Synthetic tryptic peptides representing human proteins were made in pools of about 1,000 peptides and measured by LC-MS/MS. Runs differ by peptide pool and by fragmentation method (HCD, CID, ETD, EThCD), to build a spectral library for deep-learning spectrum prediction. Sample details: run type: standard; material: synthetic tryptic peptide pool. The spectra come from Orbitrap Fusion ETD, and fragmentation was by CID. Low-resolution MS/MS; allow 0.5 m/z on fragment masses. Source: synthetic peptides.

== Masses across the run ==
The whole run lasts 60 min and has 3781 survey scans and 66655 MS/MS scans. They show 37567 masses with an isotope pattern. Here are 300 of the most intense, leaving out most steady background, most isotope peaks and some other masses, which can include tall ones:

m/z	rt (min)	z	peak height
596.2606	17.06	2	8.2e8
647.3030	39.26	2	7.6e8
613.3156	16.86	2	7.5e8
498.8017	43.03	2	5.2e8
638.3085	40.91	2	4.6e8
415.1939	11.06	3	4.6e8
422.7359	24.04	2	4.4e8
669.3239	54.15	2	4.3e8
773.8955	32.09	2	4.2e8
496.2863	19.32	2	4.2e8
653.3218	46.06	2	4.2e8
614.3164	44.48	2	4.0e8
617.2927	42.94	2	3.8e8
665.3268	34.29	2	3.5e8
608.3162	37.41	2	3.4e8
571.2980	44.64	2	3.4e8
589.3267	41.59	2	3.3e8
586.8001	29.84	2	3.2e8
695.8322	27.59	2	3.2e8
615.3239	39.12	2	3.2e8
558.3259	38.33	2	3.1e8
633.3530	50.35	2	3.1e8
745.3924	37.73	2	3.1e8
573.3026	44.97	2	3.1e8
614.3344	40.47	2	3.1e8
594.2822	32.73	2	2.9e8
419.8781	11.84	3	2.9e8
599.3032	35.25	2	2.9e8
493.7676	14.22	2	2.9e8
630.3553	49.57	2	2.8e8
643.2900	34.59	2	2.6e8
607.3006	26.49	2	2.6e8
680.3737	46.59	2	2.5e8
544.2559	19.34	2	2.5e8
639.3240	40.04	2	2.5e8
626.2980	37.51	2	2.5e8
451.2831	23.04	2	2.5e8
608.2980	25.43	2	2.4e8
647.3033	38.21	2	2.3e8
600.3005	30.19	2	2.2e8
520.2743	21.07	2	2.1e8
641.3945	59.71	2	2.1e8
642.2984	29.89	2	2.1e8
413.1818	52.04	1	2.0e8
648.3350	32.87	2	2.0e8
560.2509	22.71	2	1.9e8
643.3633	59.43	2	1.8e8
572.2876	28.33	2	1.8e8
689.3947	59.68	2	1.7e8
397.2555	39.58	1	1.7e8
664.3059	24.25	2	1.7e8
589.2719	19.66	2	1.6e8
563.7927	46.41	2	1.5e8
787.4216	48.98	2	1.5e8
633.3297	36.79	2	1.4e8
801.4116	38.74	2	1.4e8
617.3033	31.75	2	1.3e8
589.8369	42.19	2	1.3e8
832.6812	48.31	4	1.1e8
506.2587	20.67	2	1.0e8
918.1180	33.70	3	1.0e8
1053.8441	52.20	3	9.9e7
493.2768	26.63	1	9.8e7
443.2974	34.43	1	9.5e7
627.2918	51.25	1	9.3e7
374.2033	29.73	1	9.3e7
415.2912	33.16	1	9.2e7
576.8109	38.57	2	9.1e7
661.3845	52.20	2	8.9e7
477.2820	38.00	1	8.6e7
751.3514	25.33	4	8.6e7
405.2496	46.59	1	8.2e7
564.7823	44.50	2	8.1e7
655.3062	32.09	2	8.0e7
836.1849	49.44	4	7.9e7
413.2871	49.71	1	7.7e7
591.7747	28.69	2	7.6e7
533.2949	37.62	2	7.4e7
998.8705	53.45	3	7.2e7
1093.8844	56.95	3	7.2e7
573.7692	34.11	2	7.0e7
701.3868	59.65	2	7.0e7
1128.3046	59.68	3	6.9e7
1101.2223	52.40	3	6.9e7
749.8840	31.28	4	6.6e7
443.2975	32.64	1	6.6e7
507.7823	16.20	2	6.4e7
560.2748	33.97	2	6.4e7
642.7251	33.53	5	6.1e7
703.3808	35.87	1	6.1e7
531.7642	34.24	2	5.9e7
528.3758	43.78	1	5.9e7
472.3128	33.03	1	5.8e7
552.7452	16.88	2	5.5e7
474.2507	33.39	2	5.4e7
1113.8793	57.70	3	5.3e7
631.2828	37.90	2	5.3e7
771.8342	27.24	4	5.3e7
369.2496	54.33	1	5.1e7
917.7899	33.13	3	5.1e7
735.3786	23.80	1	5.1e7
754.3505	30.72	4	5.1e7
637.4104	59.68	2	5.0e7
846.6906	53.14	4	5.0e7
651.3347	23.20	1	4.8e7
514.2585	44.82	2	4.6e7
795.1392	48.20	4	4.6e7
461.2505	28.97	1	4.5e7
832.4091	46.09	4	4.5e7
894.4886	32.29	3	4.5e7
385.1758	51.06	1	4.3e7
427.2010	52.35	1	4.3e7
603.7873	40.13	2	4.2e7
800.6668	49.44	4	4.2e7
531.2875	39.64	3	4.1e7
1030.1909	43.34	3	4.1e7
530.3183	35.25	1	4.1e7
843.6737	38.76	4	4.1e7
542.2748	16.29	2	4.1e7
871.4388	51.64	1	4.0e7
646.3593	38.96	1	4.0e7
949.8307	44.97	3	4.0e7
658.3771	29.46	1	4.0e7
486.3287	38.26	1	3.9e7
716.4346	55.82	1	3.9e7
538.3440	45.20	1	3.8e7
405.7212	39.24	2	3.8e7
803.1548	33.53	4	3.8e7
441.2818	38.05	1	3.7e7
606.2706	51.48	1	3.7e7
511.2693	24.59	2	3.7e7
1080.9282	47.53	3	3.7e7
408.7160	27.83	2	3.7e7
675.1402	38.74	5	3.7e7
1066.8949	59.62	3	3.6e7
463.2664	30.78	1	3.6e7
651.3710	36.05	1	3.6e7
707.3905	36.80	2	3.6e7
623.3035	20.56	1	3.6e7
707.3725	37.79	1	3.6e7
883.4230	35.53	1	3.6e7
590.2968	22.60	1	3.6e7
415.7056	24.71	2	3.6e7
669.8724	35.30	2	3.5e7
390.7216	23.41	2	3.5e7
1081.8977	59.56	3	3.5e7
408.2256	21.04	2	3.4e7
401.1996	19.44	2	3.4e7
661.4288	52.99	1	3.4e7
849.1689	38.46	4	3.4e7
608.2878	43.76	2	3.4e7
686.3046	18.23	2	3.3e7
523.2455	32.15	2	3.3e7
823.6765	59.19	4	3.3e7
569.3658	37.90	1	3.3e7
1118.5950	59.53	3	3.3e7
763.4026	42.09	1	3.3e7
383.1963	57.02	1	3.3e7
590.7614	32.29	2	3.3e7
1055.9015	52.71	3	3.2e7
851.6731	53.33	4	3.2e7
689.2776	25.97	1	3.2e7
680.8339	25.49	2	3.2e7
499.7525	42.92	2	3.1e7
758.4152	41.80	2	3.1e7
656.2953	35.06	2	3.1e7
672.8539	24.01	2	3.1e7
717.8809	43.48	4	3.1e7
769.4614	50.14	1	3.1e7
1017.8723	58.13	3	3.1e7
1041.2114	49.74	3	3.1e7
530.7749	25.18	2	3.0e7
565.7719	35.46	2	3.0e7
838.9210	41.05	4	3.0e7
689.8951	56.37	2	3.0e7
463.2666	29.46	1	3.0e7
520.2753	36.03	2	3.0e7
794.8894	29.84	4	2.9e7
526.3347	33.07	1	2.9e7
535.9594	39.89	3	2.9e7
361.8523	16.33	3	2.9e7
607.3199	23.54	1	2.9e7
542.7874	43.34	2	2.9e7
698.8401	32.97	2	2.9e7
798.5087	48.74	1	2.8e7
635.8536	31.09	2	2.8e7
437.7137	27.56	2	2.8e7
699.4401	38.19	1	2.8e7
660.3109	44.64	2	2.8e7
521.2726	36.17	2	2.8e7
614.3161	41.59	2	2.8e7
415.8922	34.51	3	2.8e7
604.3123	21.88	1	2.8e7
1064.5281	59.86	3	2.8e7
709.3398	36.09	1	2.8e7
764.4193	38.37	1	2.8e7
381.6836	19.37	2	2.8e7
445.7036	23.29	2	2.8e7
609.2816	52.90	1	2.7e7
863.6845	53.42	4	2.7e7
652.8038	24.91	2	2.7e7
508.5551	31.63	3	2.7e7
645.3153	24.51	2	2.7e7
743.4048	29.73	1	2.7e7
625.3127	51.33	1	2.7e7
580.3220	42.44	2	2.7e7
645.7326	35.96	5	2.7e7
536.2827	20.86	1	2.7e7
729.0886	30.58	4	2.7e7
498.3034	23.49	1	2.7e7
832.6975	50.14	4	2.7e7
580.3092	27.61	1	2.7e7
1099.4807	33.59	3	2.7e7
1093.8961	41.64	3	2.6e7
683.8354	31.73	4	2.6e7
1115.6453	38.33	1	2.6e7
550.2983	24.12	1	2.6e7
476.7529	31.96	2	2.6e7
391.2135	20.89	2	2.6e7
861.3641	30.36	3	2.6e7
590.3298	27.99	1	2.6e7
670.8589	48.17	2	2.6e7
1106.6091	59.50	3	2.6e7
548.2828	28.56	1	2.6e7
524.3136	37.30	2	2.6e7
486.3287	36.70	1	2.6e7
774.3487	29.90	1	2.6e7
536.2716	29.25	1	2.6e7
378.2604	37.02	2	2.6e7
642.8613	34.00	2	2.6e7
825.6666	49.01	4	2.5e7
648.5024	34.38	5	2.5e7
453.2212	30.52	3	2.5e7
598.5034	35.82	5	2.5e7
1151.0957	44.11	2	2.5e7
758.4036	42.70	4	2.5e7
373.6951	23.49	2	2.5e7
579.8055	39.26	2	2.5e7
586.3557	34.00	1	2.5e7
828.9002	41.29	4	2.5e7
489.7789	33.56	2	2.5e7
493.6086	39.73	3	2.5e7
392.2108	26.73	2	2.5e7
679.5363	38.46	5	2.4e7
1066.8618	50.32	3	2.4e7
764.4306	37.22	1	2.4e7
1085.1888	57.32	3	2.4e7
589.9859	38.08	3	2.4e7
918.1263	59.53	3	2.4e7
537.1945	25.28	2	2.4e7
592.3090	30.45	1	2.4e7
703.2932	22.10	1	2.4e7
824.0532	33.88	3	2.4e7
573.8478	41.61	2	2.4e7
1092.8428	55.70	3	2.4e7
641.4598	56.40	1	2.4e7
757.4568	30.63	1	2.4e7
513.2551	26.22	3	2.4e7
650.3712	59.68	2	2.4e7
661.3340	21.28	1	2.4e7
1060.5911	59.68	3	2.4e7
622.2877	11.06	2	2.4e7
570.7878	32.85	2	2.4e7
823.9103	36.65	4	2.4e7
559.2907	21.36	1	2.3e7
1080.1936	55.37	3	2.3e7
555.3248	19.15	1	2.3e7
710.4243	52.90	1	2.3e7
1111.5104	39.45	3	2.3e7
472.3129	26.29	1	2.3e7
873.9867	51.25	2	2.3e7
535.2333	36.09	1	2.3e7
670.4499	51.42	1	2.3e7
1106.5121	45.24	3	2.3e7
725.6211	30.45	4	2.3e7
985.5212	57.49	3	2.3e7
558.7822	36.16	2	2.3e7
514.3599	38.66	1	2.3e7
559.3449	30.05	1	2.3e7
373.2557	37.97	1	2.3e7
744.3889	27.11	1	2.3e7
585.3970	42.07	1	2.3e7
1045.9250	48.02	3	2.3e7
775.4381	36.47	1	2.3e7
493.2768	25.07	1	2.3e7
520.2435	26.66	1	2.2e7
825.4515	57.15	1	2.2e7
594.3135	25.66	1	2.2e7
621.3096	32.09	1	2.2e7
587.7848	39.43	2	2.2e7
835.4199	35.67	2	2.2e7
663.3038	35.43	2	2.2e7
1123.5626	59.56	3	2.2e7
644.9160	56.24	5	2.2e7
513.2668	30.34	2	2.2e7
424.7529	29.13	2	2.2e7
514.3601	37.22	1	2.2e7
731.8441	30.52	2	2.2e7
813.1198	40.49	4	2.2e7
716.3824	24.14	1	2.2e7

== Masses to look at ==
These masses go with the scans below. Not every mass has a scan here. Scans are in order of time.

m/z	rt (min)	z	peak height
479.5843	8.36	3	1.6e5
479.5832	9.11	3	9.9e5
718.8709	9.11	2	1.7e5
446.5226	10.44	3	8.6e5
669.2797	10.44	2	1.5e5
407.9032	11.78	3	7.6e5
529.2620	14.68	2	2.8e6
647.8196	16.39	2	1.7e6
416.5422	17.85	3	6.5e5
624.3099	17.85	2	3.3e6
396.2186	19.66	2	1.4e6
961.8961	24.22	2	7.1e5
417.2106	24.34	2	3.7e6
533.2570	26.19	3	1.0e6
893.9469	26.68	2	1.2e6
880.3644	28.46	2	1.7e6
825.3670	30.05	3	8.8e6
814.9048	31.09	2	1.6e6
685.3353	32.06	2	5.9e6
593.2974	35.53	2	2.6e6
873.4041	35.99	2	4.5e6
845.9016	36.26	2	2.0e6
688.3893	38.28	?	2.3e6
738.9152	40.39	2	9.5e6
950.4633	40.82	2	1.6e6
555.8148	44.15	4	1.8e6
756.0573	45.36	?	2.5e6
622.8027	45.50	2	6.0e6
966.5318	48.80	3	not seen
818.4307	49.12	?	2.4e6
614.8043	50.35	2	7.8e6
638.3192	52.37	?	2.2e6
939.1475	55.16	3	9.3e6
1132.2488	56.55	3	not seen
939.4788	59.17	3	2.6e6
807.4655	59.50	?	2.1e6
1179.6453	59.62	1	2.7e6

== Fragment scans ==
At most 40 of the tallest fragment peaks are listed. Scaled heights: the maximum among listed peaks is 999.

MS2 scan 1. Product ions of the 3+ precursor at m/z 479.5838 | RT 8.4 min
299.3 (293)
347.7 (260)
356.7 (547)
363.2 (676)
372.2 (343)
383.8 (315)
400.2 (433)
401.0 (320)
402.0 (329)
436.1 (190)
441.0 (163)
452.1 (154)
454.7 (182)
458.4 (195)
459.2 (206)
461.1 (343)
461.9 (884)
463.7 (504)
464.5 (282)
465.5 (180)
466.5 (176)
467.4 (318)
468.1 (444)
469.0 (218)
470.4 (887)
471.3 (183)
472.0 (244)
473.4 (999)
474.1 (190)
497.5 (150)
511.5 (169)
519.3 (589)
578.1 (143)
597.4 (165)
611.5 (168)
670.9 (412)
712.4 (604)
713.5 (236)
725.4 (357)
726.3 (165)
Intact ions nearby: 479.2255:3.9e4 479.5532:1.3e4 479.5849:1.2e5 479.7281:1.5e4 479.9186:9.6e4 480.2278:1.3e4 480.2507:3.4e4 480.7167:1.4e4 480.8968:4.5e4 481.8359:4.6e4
Annotation: 400.2 -> y3 +PQR; 712.4 -> y6 +PSQ; 356.7 -> y6 2+; 372.2 -> b3 +RSQ; 299.3 -> b5 2+ +PQ; 725.4 -> b6 +Q; 363.2 -> b6 2+; 519.3 -> b9 2+ +PSQ; 597.4 -> y10 2+ or b5; 713.5 -> y6 isotope; 726.3 -> b6 isotope
Rank 1: RSQPQQPSQPQR, 99%

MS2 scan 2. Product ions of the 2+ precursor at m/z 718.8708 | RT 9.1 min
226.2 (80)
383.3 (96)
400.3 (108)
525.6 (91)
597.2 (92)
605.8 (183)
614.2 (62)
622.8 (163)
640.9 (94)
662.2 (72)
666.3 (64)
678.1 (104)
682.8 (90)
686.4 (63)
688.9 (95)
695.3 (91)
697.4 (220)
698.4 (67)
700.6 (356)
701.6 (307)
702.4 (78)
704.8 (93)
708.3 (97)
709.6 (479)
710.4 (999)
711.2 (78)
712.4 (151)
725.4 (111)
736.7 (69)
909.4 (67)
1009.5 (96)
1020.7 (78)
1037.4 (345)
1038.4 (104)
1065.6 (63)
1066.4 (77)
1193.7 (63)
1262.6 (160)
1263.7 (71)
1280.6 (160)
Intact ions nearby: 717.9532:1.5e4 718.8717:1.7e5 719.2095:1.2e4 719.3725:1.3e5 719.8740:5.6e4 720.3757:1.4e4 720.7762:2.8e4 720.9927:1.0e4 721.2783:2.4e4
Same neutral mass as scan 1, at another charge. Shared peaks include scan 1's b6, y3 and y6.
Annotation: 400.3 -> y3 +PQR; 712.4 -> y6 +PSQ; 1065.6 -> y9 +PQQ; 1193.7 -> y10 +Q; 1280.6 -> y11 +S; 640.9 -> y11 2+; 597.2 -> b5; 725.4 -> b6 +Q; 909.4 -> b8 +PS; 1037.4 -> b9 +Q; 1262.6 -> b11 +PQ; 383.3 -> y3-NH3; 695.3 -> y6-NH3; 226.2 -> b2-H2O; 708.3 -> b6-NH3; 1020.7 -> b9-NH3; 697.4 -> a6; 1009.5 -> a9; 709.6 -> precursor-H2O 2+; 1038.4 -> b9 isotope
Rank 1: RSQPQQPSQPQR, 99%

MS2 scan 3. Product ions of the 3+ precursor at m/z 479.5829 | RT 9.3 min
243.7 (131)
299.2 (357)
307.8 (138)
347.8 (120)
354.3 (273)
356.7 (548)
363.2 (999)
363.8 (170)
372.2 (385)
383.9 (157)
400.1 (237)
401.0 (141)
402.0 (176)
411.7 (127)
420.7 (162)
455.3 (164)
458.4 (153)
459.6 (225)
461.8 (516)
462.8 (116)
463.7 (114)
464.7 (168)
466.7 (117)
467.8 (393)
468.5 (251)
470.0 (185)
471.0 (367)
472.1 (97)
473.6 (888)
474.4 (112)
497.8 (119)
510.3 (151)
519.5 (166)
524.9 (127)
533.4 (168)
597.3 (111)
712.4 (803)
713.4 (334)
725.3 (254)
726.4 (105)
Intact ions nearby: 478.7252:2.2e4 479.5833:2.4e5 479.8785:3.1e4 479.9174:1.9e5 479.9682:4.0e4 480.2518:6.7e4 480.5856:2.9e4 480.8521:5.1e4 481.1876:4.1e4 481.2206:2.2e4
Same neutral mass as scan 2, in a different charge state and at about the same time. Recurring here: scan 2's b6, y3 and y6.
Annotation: 400.1 -> y3 +PQR; 712.4 -> y6 +PSQ; 356.7 -> y6 2+; 420.7 -> y7 2+ +Q; 533.4 -> y9 2+ +PQ; 372.2 -> b3 +RSQ; 299.2 -> b5 2+ +PQ; 725.3 -> b6 +Q; 363.2 -> b6 2+; 455.3 -> b8 2+ +PS; 519.5 -> b9 2+ +Q; 354.3 -> b6-H2O 2+ or b3-H2O; 411.7 -> b7 2+ or y7-H2O 2+; 510.3 -> y4-H2O or b9-H2O 2+; 597.3 -> b5 or y10 2+; 473.6 -> precursor-H2O 3+; 713.4 -> y6 isotope; 726.4 -> b6 isotope
Rank 1: RSQPQQPSQPQR, 99%

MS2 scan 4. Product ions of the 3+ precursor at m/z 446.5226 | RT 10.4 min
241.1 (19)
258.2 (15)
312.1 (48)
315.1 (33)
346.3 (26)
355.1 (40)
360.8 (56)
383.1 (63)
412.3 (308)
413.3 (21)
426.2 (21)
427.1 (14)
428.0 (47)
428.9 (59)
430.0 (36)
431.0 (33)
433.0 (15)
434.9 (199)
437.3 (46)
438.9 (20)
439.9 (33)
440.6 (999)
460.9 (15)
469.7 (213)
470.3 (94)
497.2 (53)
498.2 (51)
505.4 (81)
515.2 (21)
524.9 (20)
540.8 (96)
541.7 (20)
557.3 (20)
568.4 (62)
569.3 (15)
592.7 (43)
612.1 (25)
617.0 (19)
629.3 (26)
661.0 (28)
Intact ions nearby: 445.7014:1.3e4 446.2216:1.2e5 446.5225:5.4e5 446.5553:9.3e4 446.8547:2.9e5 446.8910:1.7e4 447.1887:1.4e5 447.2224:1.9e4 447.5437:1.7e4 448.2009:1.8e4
Annotation: 629.3 -> y6; 315.1 -> y6 2+; 412.3 -> y8 2+ +GH; 469.7 -> y9 2+ +D; 505.4 -> y10 2+ +A; 540.8 -> y11 2+ +A; 515.2 -> b5; 497.2 -> b5-H2O; 440.6 -> precursor-H2O 3+
Rank 1: QEAADGHPAMSSH, 99%

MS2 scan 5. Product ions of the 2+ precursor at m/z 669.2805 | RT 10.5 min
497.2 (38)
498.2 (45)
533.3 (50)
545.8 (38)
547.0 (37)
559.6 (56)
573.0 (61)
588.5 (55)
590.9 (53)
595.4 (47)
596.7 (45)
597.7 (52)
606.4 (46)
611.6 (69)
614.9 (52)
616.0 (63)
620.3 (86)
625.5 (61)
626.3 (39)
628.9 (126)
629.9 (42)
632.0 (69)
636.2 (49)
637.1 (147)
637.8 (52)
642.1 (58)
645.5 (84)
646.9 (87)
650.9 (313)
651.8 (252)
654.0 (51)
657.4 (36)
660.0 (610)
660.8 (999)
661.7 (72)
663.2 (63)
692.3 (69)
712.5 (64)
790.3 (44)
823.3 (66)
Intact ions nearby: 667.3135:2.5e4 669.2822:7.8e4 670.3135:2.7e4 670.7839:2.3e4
Annotation: 823.3 -> y8; 497.2 -> b5-H2O; 498.2 -> b5-NH3; 692.3 -> b7-NH3; 660.0 -> precursor-H2O 2+
Rank 1: QEAADGHPAMSSH, 30%

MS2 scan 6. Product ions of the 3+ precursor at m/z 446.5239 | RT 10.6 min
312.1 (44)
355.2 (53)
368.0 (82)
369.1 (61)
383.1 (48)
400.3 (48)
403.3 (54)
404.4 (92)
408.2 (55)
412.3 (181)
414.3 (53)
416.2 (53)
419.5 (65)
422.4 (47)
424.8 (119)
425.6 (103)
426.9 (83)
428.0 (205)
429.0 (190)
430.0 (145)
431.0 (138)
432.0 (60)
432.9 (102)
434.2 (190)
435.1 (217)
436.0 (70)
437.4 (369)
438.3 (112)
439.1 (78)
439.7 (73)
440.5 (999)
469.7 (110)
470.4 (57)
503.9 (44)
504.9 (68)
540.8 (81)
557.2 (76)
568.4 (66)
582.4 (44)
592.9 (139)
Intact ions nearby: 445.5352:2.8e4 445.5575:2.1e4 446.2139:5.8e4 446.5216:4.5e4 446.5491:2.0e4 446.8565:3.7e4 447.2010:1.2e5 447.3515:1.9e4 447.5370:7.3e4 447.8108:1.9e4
Same precursor as scan 4 and at about the same time. The peaks in common include scan 4's y8 2+, y9 2+ and y11 2+.
Annotation: 412.3 -> y8 2+; 469.7 -> y9 2+ +D; 540.8 -> y11 2+ +AA; 400.3 -> b4; 440.5 -> precursor-H2O 3+
Rank 1: QEAADGHPAMSSH, 98%

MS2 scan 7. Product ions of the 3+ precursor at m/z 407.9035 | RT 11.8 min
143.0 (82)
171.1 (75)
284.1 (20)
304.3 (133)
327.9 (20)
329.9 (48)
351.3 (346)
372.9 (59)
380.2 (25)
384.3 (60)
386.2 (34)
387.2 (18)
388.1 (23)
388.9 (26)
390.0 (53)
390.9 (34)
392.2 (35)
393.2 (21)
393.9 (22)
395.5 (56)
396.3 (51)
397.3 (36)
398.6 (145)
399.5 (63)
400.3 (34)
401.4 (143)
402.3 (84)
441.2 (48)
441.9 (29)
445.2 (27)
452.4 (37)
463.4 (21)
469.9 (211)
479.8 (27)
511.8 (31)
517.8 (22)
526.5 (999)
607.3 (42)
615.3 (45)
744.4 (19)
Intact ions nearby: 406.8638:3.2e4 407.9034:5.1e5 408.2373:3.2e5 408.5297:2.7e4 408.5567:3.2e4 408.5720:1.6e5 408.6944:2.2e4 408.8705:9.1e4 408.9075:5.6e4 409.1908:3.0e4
Annotation: 607.3 -> y5; 304.3 -> y5 2+; 744.4 -> y6 +H; 441.2 -> y7 2+ +H; 469.9 -> y8 2+ +G; 526.5 -> y9 2+ +L; 351.3 -> y9 3+; 171.1 -> b2 +AV; 284.1 -> b3 +L; 615.3 -> b6 +GHH; 143.0 -> a2
Rank 1: AVLGHHPHVVR, 99%

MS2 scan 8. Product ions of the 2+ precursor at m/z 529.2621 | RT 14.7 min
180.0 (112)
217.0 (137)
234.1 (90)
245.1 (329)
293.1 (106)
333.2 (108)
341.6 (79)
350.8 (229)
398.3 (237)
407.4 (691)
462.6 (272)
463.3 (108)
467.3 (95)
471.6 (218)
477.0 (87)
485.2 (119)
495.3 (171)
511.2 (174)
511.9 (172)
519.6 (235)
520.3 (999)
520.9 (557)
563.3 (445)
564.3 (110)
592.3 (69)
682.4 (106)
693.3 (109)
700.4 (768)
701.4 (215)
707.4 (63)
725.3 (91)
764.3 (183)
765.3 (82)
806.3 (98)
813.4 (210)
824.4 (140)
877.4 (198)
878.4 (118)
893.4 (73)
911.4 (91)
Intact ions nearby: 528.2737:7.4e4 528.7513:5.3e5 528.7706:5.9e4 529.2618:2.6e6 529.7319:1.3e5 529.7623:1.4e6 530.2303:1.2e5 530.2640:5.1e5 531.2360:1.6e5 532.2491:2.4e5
Annotation: 234.1 -> y2 +SK; 333.2 -> y3 +V; 563.3 -> y5 +TE; 700.4 -> y6 +H; 350.8 -> y6 2+; 813.4 -> y7 +I; 407.4 -> y7 2+; 245.1 -> b2 +DE; 495.3 -> b4 +IH; 725.3 -> b6 +TE; 824.4 -> b7 +V; 911.4 -> b8 +S; 682.4 -> y6-H2O; 341.6 -> y6-H2O 2+; 707.4 -> b6-H2O; 806.3 -> b7-H2O; 893.4 -> b8-H2O; 217.0 -> a2; 520.3 -> precursor-H2O 2+; 564.3 -> y5 isotope; 701.4 -> y6 isotope
Rank 1: DEIHTEVSK, 99%

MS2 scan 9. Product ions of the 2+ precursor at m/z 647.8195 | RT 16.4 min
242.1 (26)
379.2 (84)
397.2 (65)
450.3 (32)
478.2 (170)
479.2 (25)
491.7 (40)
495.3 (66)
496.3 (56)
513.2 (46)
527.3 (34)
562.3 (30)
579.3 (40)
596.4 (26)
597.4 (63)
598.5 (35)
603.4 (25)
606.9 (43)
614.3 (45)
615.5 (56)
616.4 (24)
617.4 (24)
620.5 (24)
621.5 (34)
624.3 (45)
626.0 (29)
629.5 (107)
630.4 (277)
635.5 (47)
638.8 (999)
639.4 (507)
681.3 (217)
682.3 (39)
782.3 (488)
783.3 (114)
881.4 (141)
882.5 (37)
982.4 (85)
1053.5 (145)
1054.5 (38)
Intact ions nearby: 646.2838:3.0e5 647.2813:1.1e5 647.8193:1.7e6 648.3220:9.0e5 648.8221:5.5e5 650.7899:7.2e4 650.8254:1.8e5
Annotation: 624.3 -> y5; 681.3 -> y6 +G; 782.3 -> y7 +T; 881.4 -> y8 +V; 982.4 -> y9 +T; 491.7 -> y9 2+; 1053.5 -> y10 +A; 527.3 -> y10 2+; 242.1 -> b2 +QI; 513.2 -> b5 +ATV; 614.3 -> b6 +T; 397.2 -> b4-NH3; 495.3 -> b5-H2O; 596.4 -> b6-H2O; 597.4 -> b6-NH3; 638.8 -> precursor-H2O 2+; 682.3 -> y6 isotope; 783.3 -> y7 isotope; 882.5 -> y8 isotope; 1054.5 -> y10 isotope
Rank 1: QIATVTGNM[Oxidation]ESK, 99%

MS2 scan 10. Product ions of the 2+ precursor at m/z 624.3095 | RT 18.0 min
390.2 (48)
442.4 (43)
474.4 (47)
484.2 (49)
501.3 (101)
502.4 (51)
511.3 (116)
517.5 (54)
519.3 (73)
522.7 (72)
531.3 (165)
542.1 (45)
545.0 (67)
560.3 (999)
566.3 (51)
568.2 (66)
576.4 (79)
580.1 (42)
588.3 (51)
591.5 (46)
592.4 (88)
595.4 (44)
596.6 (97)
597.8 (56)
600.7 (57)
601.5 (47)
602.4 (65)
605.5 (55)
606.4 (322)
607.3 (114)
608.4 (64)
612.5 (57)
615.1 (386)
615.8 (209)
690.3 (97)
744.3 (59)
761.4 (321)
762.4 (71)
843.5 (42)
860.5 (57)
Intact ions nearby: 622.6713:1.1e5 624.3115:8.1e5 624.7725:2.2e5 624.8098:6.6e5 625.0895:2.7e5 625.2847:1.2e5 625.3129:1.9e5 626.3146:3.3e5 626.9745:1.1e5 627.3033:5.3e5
Annotation: 390.2 -> y3 +RSK; 576.4 -> y4 +W; 690.3 -> y5 +N; 761.4 -> y6 +A; 860.5 -> y7 +V; 531.3 -> y9 2+ +NS; 744.3 -> y6-NH3; 615.1 -> precursor-H2O 2+; 762.4 -> y6 isotope
Rank 1: GENSVANWRSK, 99%

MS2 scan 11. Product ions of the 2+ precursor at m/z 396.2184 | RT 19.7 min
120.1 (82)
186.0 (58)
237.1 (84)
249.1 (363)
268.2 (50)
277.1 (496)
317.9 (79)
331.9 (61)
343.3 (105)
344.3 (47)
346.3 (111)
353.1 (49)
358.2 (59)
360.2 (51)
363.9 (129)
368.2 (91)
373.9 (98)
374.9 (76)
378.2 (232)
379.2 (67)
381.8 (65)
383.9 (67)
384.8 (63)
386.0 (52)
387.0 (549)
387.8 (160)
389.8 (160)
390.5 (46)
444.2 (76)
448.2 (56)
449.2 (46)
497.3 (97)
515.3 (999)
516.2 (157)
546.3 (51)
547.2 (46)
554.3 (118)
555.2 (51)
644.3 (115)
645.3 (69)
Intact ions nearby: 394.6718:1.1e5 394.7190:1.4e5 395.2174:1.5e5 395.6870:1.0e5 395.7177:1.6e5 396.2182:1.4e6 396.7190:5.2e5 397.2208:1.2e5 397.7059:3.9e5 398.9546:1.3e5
Annotation: 343.3 -> y3 +PVK; 444.2 -> y4 +T; 515.3 -> y5 +A; 644.3 -> y6 +E; 277.1 -> b2 +FE; 449.2 -> b4 +AT; 546.3 -> b5 +P; 645.3 -> b6 +V; 497.3 -> y5-H2O; 249.1 -> a2; 387.0 -> precursor-H2O 2+; 516.2 -> y5 isotope
Rank 1: FEATPVK, 99%

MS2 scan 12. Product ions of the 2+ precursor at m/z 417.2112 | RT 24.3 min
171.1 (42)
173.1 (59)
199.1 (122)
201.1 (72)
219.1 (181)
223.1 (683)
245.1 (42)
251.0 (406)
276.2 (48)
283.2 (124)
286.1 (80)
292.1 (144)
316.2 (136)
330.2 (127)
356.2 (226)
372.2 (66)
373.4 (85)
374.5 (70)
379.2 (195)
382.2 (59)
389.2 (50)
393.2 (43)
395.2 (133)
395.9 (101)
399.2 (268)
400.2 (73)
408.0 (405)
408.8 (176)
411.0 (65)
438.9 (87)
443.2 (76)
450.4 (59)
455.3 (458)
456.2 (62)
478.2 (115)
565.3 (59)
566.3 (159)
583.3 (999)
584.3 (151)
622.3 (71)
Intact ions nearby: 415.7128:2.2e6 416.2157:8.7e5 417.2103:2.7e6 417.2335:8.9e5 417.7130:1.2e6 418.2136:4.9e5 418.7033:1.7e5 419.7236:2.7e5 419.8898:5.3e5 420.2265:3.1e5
Annotation: 356.2 -> y3 +SLH; 455.3 -> y4 +V; 583.3 -> y5 +Q; 292.1 -> y5 2+; 251.0 -> b2 +SY; 379.2 -> b3 +Q; 478.2 -> b4 +V; 566.3 -> y5-NH3; 223.1 -> a2; 408.0 -> precursor-H2O 2+; 456.2 -> y4 isotope; 584.3 -> y5 isotope
Rank 1: SYQVSLH, 99%

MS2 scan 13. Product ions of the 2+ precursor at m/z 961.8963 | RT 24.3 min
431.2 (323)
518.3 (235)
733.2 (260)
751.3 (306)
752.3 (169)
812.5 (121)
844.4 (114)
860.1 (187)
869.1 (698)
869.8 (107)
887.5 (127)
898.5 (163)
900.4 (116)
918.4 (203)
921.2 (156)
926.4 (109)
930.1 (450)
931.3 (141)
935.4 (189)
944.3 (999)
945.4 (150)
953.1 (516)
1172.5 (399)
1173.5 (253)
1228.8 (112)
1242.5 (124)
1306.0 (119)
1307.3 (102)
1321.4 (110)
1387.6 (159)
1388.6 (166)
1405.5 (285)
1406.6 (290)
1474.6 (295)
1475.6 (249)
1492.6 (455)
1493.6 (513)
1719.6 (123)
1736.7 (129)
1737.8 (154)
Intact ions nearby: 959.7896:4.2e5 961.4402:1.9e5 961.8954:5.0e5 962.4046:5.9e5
Annotation: 431.2 -> y4; 844.4 -> y7 +YYS; 1172.5 -> y11; 1388.6 -> y13 +TD; 751.3 -> b7; 935.4 -> b9 +PS; 1242.5 -> b12 +GSY; 1405.5 -> b13 +Y; 1492.6 -> b14 +S; 1736.7 -> b16 +PM[Oxidation]; 869.1 -> b16 2+; 733.2 -> b7-H2O; 918.4 -> b9-NH3; 1387.6 -> b13-H2O; 1474.6 -> b14-H2O; 1719.6 -> b16-NH3; 518.3 -> y5 or b5-NH3; 953.1 -> precursor-H2O 2+; 752.3 -> b7 isotope; 1173.5 -> y11 isotope; 1406.6 -> b13 isotope; 1493.6 -> b14 isotope; 1737.8 -> b16 isotope
Rank 1: EHGPNTDPSGSYYSPM[Oxidation]PA, 99%

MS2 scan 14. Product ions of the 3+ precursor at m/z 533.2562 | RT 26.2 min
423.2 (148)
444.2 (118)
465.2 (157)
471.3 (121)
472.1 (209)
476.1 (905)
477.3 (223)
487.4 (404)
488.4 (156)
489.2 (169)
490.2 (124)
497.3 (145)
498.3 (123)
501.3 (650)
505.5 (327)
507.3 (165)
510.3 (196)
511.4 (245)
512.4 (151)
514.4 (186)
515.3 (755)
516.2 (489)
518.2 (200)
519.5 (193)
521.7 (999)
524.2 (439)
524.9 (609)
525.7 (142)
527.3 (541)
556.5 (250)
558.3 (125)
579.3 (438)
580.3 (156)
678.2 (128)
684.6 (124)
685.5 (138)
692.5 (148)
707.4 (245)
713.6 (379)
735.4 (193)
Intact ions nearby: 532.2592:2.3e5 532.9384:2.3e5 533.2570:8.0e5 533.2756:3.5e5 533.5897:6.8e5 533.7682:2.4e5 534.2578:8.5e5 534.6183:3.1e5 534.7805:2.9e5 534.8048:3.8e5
Annotation: 465.2 -> y4; 579.3 -> y5 +N; 678.2 -> y6 +V; 735.4 -> y7 +G; 556.5 -> y11 2+; 713.6 -> y14 2+ +GPC[Carbamidomethyl]; 476.1 -> y14 3+; 510.3 -> b11 2+; 692.5 -> b14 2+ +NIH; 527.3 -> precursor-H2O 3+; 580.3 -> y5 isotope
Rank 1: GDGPC[Carbamidomethyl]HPAAGVNIHPV, 99%

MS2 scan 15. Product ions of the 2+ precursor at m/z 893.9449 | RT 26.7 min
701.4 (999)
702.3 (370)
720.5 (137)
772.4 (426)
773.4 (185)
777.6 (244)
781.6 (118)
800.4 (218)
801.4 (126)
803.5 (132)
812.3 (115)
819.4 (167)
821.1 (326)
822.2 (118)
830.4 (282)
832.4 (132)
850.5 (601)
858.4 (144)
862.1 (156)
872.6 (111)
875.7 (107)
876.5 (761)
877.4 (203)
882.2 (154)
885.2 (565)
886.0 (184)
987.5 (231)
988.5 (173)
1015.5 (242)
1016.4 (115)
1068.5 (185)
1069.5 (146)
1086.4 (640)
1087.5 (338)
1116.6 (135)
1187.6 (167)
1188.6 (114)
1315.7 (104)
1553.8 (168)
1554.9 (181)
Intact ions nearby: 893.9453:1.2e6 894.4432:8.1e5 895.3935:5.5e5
Annotation: 701.4 -> y6; 772.4 -> y7 +A; 987.5 -> y9 +SQ; 1116.6 -> y10 +E; 1187.6 -> y11 +A; 1315.7 -> y12 +Q; 800.4 -> b8; 1015.5 -> b10 +SQ; 1086.4 -> b11 +A; 1553.8 -> b15; 777.6 -> b15 2+; 821.1 -> b16 2+ +S; 1068.5 -> b11-H2O; 885.2 -> precursor-H2O 2+; 702.3 -> y6 isotope; 773.4 -> y7 isotope; 801.4 -> b8 isotope; 988.5 -> y9 isotope; 1016.4 -> b10 isotope; 1087.5 -> b11 isotope; 1188.6 -> y11 isotope; 1554.9 -> b15 isotope
Rank 1: TGEALQAESQAPKELSQ, 99%

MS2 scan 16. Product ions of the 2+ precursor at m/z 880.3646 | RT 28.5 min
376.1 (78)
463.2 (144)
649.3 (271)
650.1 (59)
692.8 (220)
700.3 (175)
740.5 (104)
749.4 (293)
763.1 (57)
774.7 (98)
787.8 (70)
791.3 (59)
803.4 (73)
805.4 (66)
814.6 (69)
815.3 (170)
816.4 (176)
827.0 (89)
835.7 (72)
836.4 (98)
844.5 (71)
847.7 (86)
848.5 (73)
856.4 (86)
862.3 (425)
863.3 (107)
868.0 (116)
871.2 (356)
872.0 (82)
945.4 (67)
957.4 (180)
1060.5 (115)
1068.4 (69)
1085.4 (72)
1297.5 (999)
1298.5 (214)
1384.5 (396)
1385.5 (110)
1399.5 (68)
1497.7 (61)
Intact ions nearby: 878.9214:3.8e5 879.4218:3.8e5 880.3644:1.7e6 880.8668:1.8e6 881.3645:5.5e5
Annotation: 700.3 -> y7; 815.3 -> y8 +D; 957.4 -> y10 +AA; 1085.4 -> y11 +Q; 1297.5 -> y13 +PD; 649.3 -> y13 2+; 1384.5 -> y14 +S; 692.8 -> y14 2+; 1497.7 -> y15 +L; 749.4 -> y15 2+; 376.1 -> b3 +MML; 463.2 -> b4 +S; 803.4 -> b7 +PDQ; 945.4 -> b9 +AA; 1060.5 -> b10 +D; 1399.5 -> b13 +SDH; 1068.4 -> y11-NH3; 856.4 -> b8-H2O; 827.0 -> b16-H2O 2+; 740.5 -> y15-H2O 2+ or b14-NH3 2+; 871.2 -> precursor-H2O 2+; 1298.5 -> y13 isotope; 1385.5 -> y14 isotope
Rank 1: MMLSPDQAADSDHPSSA, 99%

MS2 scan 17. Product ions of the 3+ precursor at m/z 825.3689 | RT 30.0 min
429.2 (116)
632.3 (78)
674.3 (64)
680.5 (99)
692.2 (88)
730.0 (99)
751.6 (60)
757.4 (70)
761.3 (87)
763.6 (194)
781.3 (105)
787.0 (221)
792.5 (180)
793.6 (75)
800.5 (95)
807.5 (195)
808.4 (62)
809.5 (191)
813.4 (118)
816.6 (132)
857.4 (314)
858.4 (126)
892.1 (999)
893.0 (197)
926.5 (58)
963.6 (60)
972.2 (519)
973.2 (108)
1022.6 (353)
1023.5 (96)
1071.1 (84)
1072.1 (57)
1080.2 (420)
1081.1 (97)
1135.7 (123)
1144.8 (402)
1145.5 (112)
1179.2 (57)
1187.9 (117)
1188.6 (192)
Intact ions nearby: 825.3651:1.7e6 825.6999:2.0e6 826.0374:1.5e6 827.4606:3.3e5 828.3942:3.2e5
Annotation: 632.3 -> y6; 857.4 -> y8 +PQ; 680.5 -> y12 2+; 730.0 -> y13 2+ +V; 787.0 -> y14 2+ +N; 892.1 -> y16 2+ +PL; 972.2 -> y17 2+ +C[Carbamidomethyl]; 1022.6 -> y18 2+ +T; 1080.2 -> y19 2+ +D; 1144.8 -> y20 2+ +E; 763.6 -> y20 3+; 1187.9 -> y21 2+ +S; 792.5 -> y21 3+; 692.2 -> b6; 809.5 -> b14 2+; 781.3 -> b21 3+; 1071.1 -> y19-H2O 2+; 1179.2 -> y21-H2O 2+; 674.3 -> b6-H2O; 800.5 -> b14-H2O 2+; 761.3 -> a7; 429.2 -> y4-NH3 or y8 2+; 1135.7 -> y10 or y20-H2O 2+; 858.4 -> y8 isotope
Rank 1: VSEDTC[Carbamidomethyl]PLNVHSYDPQGEGRVD, 99%

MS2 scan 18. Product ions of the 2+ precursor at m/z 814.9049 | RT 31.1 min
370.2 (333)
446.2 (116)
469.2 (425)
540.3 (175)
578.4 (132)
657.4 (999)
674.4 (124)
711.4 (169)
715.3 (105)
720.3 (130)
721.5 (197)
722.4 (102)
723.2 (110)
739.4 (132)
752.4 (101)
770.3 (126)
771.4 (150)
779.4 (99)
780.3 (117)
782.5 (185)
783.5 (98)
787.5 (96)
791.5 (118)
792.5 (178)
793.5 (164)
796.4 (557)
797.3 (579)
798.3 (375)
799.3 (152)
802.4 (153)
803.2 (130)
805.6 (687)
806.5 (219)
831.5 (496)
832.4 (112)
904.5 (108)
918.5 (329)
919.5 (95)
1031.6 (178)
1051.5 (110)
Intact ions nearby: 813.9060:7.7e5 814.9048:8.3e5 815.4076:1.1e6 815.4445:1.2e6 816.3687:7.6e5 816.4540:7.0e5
Annotation: 578.4 -> y4; 831.5 -> y7 +PGV; 918.5 -> y8 +S; 1031.6 -> y9 +L; 657.4 -> y12 2+ +PGQ; 711.4 -> b7; 1051.5 -> b11; 780.3 -> b8-H2O; 805.6 -> precursor-H2O 2+; 832.4 -> y7 isotope; 919.5 -> y8 isotope
Rank 1: GEEPGQLSPGVQFQR, 90%

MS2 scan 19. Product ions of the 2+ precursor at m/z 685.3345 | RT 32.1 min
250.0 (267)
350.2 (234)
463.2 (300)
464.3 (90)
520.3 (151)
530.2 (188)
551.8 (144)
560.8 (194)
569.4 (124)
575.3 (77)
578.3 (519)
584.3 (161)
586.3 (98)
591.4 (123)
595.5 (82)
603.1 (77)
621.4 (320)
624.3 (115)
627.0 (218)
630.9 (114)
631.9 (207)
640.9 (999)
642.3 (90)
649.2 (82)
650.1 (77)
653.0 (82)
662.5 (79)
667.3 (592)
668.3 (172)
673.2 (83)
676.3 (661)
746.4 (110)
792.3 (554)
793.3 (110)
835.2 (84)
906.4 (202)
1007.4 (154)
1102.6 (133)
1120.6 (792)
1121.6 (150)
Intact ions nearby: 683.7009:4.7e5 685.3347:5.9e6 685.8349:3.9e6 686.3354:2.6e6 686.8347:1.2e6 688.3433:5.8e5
Annotation: 250.0 -> y2 +C[Carbamidomethyl]A; 624.3 -> y5 +C[Carbamidomethyl]TL; 792.3 -> y7 +PA; 586.3 -> y10 2+ +HEL; 578.3 -> b5; 746.4 -> b7 +PA; 906.4 -> b8 +C[Carbamidomethyl]; 1007.4 -> b9 +T; 1120.6 -> b10 +L; 560.8 -> b10 2+; 640.9 -> b11 2+ +C[Carbamidomethyl]; 1102.6 -> b10-H2O; 676.3 -> precursor-H2O 2+; 793.3 -> y7 isotope; 1121.6 -> b10 isotope
Rank 1: VVHELPAC[Carbamidomethyl]TLC[Carbamidomethyl]A, 99%

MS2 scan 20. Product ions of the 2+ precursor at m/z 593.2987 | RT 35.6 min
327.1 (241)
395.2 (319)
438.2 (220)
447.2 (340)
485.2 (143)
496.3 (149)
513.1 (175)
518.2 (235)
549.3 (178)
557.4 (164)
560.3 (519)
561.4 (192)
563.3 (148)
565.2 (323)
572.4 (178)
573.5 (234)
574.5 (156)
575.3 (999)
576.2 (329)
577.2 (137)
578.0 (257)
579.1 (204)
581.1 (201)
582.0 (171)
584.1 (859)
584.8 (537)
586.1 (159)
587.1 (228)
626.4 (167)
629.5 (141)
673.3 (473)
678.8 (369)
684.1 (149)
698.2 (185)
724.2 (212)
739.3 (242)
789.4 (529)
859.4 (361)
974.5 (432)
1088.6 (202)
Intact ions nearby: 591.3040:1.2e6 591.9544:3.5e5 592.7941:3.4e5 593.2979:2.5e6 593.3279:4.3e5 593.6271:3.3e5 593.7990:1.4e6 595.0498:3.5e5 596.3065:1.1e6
Annotation: 447.2 -> y4; 560.3 -> y5 +L; 673.3 -> y6 +L; 859.4 -> y7 +W; 974.5 -> y8 +D; 1088.6 -> y9 +N; 327.1 -> b3 +PND; 513.1 -> b4 +W; 626.4 -> b5 +L; 739.3 -> b6 +L; 485.2 -> a4; 584.1 -> precursor-H2O 2+; 561.4 -> y5 isotope
Rank 1: PNDWLLNEGK, 99%

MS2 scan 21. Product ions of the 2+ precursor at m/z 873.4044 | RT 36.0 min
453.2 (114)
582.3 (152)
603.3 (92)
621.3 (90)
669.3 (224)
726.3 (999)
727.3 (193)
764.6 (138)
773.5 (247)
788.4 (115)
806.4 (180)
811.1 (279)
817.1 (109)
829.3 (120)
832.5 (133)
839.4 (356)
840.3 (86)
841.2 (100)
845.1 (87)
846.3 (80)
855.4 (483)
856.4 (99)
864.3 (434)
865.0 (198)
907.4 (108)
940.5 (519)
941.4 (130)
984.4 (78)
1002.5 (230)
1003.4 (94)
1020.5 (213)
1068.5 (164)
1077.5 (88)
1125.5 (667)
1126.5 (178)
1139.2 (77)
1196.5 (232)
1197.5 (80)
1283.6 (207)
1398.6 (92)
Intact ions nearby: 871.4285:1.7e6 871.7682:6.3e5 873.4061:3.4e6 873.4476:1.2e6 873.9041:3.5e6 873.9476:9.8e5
Annotation: 453.2 -> y3 +YDR; 582.3 -> y4 +E; 669.3 -> y5 +S; 726.3 -> y6 +G; 839.4 -> y7 +L; 940.5 -> y8 +T; 1068.5 -> y9 +Q; 1125.5 -> y10 +G; 1196.5 -> y11 +A; 1283.6 -> y12 +S; 1398.6 -> y13 +D; 773.5 -> y14 2+ +F; 817.1 -> y15 2+ +S; 621.3 -> b6; 806.4 -> b8 +GQ; 907.4 -> b9 +T; 1020.5 -> b10 +L; 1077.5 -> b11 +G; 603.3 -> b6-H2O; 788.4 -> b8-H2O; 1002.5 -> b10-H2O; 864.3 -> precursor-H2O 2+; 727.3 -> y6 isotope; 840.3 -> y7 isotope; 941.4 -> y8 isotope; 1003.4 -> b10-H2O isotope; 1126.5 -> y10 isotope; 1197.5 -> y11 isotope
Rank 1: LSFDSAGQTLGSEYDR, 99%

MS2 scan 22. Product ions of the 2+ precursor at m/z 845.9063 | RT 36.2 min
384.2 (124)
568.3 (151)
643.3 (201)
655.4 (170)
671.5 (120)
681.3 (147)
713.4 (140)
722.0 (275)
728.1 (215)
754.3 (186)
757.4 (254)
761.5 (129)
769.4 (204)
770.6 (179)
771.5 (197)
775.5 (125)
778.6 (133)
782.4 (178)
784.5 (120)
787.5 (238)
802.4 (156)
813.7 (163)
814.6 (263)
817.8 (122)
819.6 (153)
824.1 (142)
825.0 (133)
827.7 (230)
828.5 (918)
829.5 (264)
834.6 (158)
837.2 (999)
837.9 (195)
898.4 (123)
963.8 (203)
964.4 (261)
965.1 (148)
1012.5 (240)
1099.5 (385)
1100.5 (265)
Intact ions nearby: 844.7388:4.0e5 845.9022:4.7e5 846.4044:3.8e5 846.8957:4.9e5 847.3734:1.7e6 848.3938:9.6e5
Annotation: 384.2 -> y3 +HEV; 568.3 -> y5 +AL; 655.4 -> y6 +S; 769.4 -> y7 +N; 898.4 -> y8 +E; 1012.5 -> y9 +N; 1099.5 -> y10 +S; 671.5 -> y12 2+ +EL; 722.0 -> y13 2+ +T; 837.2 -> precursor-H2O 2+; 1100.5 -> y10 isotope
Rank 1: TFTELSNENSALHEV, 90%

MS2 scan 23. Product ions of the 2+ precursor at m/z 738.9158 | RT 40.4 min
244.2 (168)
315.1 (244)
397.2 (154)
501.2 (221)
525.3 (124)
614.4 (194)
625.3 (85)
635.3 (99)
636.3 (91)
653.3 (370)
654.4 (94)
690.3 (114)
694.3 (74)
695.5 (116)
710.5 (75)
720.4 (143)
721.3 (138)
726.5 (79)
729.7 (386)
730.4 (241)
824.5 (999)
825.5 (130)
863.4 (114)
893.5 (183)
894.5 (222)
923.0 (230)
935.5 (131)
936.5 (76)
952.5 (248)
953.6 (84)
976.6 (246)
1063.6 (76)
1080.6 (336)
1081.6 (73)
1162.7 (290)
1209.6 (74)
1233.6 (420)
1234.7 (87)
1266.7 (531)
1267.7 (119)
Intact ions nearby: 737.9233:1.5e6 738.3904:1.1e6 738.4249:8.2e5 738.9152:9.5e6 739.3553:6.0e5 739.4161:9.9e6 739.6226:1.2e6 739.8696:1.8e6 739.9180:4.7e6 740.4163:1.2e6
Annotation: 244.2 -> y2 +PK; 315.1 -> y3 +A; 501.2 -> y4 +W; 614.4 -> y5 +L; 824.5 -> y7 +PI; 952.5 -> y8 +Q; 1080.6 -> y9 +Q; 1209.6 -> y10 +E; 1266.7 -> y11 +G; 690.3 -> y12 2+ +L; 397.2 -> b4; 525.3 -> b5 +Q; 653.3 -> b6 +Q; 863.4 -> b8 +PI; 976.6 -> b9 +L; 1162.7 -> b10 +W; 1233.6 -> b11 +A; 710.5 -> y6-NH3; 935.5 -> y8-NH3; 1063.6 -> y9-NH3; 635.3 -> b6-H2O; 729.7 -> precursor-H2O 2+; 654.4 -> b6 isotope; 825.5 -> y7 isotope; 936.5 -> y8-NH3 isotope; 953.6 -> y8 isotope; 1081.6 -> y9 isotope; 1234.7 -> b11 isotope; 1267.7 -> y11 isotope
Rank 1: PLGEQQPILWAPK, 99%

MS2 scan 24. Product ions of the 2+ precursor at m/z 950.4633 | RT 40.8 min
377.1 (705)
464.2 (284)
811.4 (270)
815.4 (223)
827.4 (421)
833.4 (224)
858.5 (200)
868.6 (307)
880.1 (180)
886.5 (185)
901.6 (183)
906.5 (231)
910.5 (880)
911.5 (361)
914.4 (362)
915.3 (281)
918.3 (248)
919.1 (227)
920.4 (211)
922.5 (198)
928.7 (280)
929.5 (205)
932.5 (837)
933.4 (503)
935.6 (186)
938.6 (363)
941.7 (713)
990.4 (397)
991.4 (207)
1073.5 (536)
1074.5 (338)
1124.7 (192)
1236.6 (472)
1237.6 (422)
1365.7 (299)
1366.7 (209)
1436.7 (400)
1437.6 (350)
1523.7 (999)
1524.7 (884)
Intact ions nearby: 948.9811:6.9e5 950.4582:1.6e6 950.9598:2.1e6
Annotation: 377.1 -> y3 +PNF; 464.2 -> y4 +S; 827.4 -> y7 +YEA; 990.4 -> y8 +Y; 811.4 -> b7; 910.5 -> b8 +V; 1073.5 -> b9 +Y; 1236.6 -> b10 +Y; 1365.7 -> b11 +E; 1436.7 -> b12 +A; 1523.7 -> b13 +S; 941.7 -> precursor-H2O 2+; 911.5 -> b8 isotope; 991.4 -> y8 isotope; 1074.5 -> b9 isotope; 1237.6 -> b10 isotope; 1366.7 -> b11 isotope; 1437.6 -> b12 isotope; 1524.7 -> b13 isotope
Rank 1: VPTERDLVYYEASPNF, 90%

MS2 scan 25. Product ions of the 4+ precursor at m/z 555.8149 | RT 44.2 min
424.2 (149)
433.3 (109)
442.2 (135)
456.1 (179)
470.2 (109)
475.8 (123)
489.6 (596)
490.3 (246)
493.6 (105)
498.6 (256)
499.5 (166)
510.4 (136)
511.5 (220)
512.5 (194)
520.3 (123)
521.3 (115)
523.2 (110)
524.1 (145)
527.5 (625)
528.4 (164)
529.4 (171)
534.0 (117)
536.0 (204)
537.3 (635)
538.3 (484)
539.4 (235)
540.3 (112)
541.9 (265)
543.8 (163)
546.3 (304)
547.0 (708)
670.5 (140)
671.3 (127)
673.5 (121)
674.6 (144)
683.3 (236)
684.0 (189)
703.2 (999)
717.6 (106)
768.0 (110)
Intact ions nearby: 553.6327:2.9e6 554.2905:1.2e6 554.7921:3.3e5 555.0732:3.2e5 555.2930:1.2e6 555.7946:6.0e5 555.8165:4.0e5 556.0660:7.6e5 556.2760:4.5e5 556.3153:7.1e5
Annotation: no ion series assigned
Rank 1: not identified

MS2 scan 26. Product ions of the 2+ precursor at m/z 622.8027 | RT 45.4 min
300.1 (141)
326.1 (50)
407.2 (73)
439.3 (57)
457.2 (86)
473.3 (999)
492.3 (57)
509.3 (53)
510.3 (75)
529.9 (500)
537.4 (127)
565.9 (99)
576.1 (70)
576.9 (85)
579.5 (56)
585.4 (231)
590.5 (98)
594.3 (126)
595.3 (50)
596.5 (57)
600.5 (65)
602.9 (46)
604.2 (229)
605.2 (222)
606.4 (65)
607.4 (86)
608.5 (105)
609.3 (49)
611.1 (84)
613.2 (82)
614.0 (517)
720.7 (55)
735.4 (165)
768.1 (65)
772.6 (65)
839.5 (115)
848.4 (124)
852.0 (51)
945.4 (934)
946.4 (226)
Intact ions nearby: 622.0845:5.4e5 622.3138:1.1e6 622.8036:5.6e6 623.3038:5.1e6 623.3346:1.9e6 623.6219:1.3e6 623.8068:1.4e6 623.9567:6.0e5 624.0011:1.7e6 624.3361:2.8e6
Annotation: 473.3 -> y4; 735.4 -> y6 +DF; 848.4 -> y7 +L; 945.4 -> y8 +P; 529.9 -> y9 2+ +L; 300.1 -> b3 +ADL; 510.3 -> b5 +PL; 585.4 -> b10 2+; 492.3 -> b5-H2O; 614.0 -> precursor-H2O 2+; 946.4 -> y8 isotope
Rank 1: ADLPLDFHIM[Oxidation]G, 99%

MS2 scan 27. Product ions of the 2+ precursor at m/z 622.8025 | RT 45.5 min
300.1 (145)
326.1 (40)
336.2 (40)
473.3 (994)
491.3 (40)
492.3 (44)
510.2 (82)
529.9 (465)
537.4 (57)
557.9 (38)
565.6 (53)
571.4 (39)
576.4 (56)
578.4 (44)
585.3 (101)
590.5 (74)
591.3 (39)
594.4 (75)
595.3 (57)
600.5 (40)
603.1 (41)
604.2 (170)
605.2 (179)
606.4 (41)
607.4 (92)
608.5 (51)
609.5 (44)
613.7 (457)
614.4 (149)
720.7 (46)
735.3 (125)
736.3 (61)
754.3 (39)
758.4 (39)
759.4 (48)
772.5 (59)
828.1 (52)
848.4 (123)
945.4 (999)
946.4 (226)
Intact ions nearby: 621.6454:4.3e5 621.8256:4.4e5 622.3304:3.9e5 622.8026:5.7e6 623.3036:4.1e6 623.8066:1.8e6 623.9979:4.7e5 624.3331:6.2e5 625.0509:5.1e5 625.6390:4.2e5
Same precursor as scan 26 and at about the same time. Shared peaks include scan 26's b3, b5, b10 2+, y6, y7, y8 and y9 2+.
Annotation: 336.2 -> y3 +IM[Oxidation]G; 735.3 -> y6 +DFH; 848.4 -> y7 +L; 945.4 -> y8 +P; 529.9 -> y9 2+ +L; 300.1 -> b3 +ADL; 510.2 -> b5 +PL; 772.5 -> b7 +DF; 585.3 -> b10 2+ +HIM[Oxidation]; 492.3 -> b5-H2O; 754.3 -> b7-H2O; 473.3 -> y4 or y8 2+; 613.7 -> precursor-H2O 2+; 736.3 -> y6 isotope; 946.4 -> y8 isotope
Rank 1: ADLPLDFHIM[Oxidation]G, 99%

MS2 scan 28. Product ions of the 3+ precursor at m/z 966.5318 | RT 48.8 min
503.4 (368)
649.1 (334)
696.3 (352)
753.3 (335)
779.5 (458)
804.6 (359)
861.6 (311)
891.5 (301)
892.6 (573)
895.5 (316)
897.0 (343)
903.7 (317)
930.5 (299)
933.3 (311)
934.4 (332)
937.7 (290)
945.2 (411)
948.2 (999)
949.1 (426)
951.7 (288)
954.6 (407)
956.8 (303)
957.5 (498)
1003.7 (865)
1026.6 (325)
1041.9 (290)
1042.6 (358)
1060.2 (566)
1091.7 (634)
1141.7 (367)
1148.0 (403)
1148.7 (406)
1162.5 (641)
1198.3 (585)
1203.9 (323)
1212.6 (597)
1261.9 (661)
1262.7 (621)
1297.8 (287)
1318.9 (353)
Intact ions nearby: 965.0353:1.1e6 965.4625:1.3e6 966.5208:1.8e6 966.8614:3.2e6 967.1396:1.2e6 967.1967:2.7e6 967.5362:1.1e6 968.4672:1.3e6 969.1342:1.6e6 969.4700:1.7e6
Annotation: 503.4 -> y4; 779.5 -> y6 +YL; 892.6 -> y7 +I; 1162.5 -> y10 +GNV; 804.6 -> b15 2+; 897.0 -> b17 2+ +QG; 1003.7 -> b19 2+ +NV; 1060.2 -> b20 2+ +I; 1141.7 -> b21 2+ +Y; 1198.3 -> b22 2+ +L
Rank 1: LIISISHDNTSALELQGNVIYLEVQK, 90%

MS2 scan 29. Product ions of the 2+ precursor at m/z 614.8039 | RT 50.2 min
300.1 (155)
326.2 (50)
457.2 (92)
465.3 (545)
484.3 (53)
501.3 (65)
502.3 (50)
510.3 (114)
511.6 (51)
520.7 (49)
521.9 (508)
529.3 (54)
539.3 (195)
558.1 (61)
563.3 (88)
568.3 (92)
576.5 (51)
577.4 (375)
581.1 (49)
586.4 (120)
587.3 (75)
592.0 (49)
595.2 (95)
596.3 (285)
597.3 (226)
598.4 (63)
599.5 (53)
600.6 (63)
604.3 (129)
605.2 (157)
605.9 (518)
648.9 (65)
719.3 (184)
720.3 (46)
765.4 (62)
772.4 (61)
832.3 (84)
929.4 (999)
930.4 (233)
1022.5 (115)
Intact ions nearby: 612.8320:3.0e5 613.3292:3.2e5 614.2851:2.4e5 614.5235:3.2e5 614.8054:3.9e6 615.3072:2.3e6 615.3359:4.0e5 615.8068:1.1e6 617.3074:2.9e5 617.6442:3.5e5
Against scan 27, the neutral mass is about 16.00 Da lighter. Shared peaks include scan 27's b3, b5 and b7. Shifted by that mass, divided by the ion's charge: that scan's b10 2+ to 577.4, y6 to 719.3, y7 to 832.3, y8 to 929.4, y9 2+ to 521.9.
Annotation: 457.2 -> y4; 604.3 -> y5 +F; 719.3 -> y6 +D; 832.3 -> y7 +L; 929.4 -> y8 +P; 465.3 -> y8 2+; 521.9 -> y9 2+ +L; 300.1 -> b3 +ADL; 510.3 -> b5 +PL; 772.4 -> b7 +DF; 1022.5 -> b9 +HI; 577.4 -> b10 2+ +M; 605.9 -> precursor-H2O 2+; 720.3 -> y6 isotope; 930.4 -> y8 isotope
Rank 1: ADLPLDFHIMG, 99%

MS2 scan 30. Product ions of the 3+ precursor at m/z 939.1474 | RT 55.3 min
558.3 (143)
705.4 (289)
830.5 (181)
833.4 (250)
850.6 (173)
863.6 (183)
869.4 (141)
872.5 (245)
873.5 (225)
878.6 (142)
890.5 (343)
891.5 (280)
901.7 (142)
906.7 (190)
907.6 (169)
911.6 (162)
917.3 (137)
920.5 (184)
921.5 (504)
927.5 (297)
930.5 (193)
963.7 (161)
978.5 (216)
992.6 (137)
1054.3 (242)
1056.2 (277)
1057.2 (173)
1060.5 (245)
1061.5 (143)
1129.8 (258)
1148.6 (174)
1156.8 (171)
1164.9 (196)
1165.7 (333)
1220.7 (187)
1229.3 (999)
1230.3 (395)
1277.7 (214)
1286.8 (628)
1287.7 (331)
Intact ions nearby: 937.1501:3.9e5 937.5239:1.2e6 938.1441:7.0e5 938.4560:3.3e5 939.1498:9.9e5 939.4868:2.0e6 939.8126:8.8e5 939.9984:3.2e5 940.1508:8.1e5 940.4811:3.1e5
Annotation: 558.3 -> y5; 705.4 -> y6 +F; 833.4 -> y7 +Q; 890.5 -> y8 +G; 1060.5 -> y10 +GL; 901.7 -> y17 2+; 878.6 -> b17 2+; 963.7 -> b19 2+ +GL; 1056.2 -> b21 2+ +GQ; 1129.8 -> b22 2+ +F; 1229.3 -> b24 2+ +AQ; 1286.8 -> b25 2+ +D; 869.4 -> b17-H2O 2+; 1277.7 -> b25-H2O 2+; 1061.5 -> y10 isotope
Rank 1: QFHGSASSLVEAVLISEGLGQFAQDPK, 90%

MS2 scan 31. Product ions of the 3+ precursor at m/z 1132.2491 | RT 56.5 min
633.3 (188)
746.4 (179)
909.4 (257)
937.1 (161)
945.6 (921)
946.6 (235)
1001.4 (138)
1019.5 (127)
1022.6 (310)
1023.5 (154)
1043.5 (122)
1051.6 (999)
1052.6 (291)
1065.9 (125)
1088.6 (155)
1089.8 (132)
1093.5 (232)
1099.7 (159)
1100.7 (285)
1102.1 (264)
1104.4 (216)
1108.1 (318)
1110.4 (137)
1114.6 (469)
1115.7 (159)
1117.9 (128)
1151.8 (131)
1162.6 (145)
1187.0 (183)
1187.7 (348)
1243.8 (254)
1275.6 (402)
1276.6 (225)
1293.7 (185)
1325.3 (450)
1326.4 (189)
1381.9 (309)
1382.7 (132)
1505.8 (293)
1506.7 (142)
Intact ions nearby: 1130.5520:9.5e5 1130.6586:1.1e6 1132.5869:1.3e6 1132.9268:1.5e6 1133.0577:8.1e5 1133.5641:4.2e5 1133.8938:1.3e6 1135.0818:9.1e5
Annotation: 1019.5 -> y8; 945.6 -> y16 2+; 1051.6 -> y18 2+ +PD; 1108.1 -> y19 2+ +L; 1151.8 -> y20 2+ +S; 1187.0 -> y21 2+ +A; 1243.8 -> y22 2+ +I; 1325.3 -> y23 2+ +Y; 1381.9 -> y24 2+ +L; 633.3 -> b6; 746.4 -> b7 +L; 909.4 -> b8 +Y; 1022.6 -> b9 +I; 1093.5 -> b10 +A; 1293.7 -> b12 +SL; 1505.8 -> b14 +PD; 1162.6 -> b11-H2O; 1275.6 -> b12-H2O or y10-NH3; 1023.5 -> b9 isotope; 1506.7 -> b14 isotope
Rank 1: [Gln->pyro-Glu]-QAEIAHLYIASLPDPQEATAC[Carbamidomethyl]LELKFNQIK, 90%

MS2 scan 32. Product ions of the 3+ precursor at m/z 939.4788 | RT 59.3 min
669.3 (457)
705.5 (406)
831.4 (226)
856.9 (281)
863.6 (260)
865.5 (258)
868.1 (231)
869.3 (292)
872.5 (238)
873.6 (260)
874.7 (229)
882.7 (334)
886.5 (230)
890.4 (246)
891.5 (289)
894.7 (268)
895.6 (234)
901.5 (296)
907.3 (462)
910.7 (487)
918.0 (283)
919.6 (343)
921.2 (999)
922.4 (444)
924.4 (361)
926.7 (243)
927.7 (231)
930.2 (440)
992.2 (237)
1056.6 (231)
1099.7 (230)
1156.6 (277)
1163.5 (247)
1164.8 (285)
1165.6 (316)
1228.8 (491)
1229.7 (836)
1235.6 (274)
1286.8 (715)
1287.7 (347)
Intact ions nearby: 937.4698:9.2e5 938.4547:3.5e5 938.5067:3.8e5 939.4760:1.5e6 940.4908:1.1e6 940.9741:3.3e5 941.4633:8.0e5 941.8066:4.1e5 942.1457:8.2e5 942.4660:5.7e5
Annotation: 705.5 -> y6; 890.4 -> y8 +GQ; 901.5 -> y17 2+; 907.3 -> b18 2+; 992.2 -> b20 2+ +LG; 1286.8 -> b25 2+; 872.5 -> y8-H2O; 1164.8 -> y23-H2O 2+ or b23 2+
Rank 1: QFHGSASSLVEAVLISEGLGQFAQDPK as its M+1 isotope, 65%; alternatively Q[Deamidated]FHGSASSLVEAVLISEGLGQFAQDPK, 15%
Deamidation and a 13C precursor both add about 1 Da.

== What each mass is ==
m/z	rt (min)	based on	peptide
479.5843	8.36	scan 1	RSQPQQPSQPQR
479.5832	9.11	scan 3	RSQPQQPSQPQR
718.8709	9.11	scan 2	RSQPQQPSQPQR
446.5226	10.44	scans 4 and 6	QEAADGHPAMSSH
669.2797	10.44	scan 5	QEAADGHPAMSSH (only a guess)
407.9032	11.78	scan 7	AVLGHHPHVVR
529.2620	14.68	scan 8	DEIHTEVSK
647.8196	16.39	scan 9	QIATVTGNM[Oxidation]ESK
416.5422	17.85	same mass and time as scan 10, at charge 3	GENSVANWRSK
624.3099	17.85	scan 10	GENSVANWRSK
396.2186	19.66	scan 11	FEATPVK
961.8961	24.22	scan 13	EHGPNTDPSGSYYSPM[Oxidation]PA
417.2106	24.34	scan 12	SYQVSLH
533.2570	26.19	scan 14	GDGPC[Carbamidomethyl]HPAAGVNIHPV
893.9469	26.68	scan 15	TGEALQAESQAPKELSQ
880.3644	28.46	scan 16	MMLSPDQAADSDHPSSA
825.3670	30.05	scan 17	VSEDTC[Carbamidomethyl]PLNVHSYDPQGEGRVD
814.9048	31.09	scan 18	GEEPGQLSPGVQFQR
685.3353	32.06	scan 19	VVHELPAC[Carbamidomethyl]TLC[Carbamidomethyl]A
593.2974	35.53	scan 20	PNDWLLNEGK
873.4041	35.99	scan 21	LSFDSAGQTLGSEYDR
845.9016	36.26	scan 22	TFTELSNENSALHEV
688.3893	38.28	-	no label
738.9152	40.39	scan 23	PLGEQQPILWAPK
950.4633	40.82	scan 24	VPTERDLVYYEASPNF
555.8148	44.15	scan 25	no label
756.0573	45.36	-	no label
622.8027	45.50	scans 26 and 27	ADLPLDFHIM[Oxidation]G
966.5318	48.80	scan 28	LIISISHDNTSALELQGNVIYLEVQK
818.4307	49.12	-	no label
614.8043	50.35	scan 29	ADLPLDFHIMG
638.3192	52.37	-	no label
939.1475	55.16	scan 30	QFHGSASSLVEAVLISEGLGQFAQDPK
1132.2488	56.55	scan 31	[Gln->pyro-Glu]-QAEIAHLYIASLPDPQEATAC[Carbamidomethyl]LELKFNQIK
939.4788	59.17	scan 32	QFHGSASSLVEAVLISEGLGQFAQDPK as its M+1 isotope (uncertain)
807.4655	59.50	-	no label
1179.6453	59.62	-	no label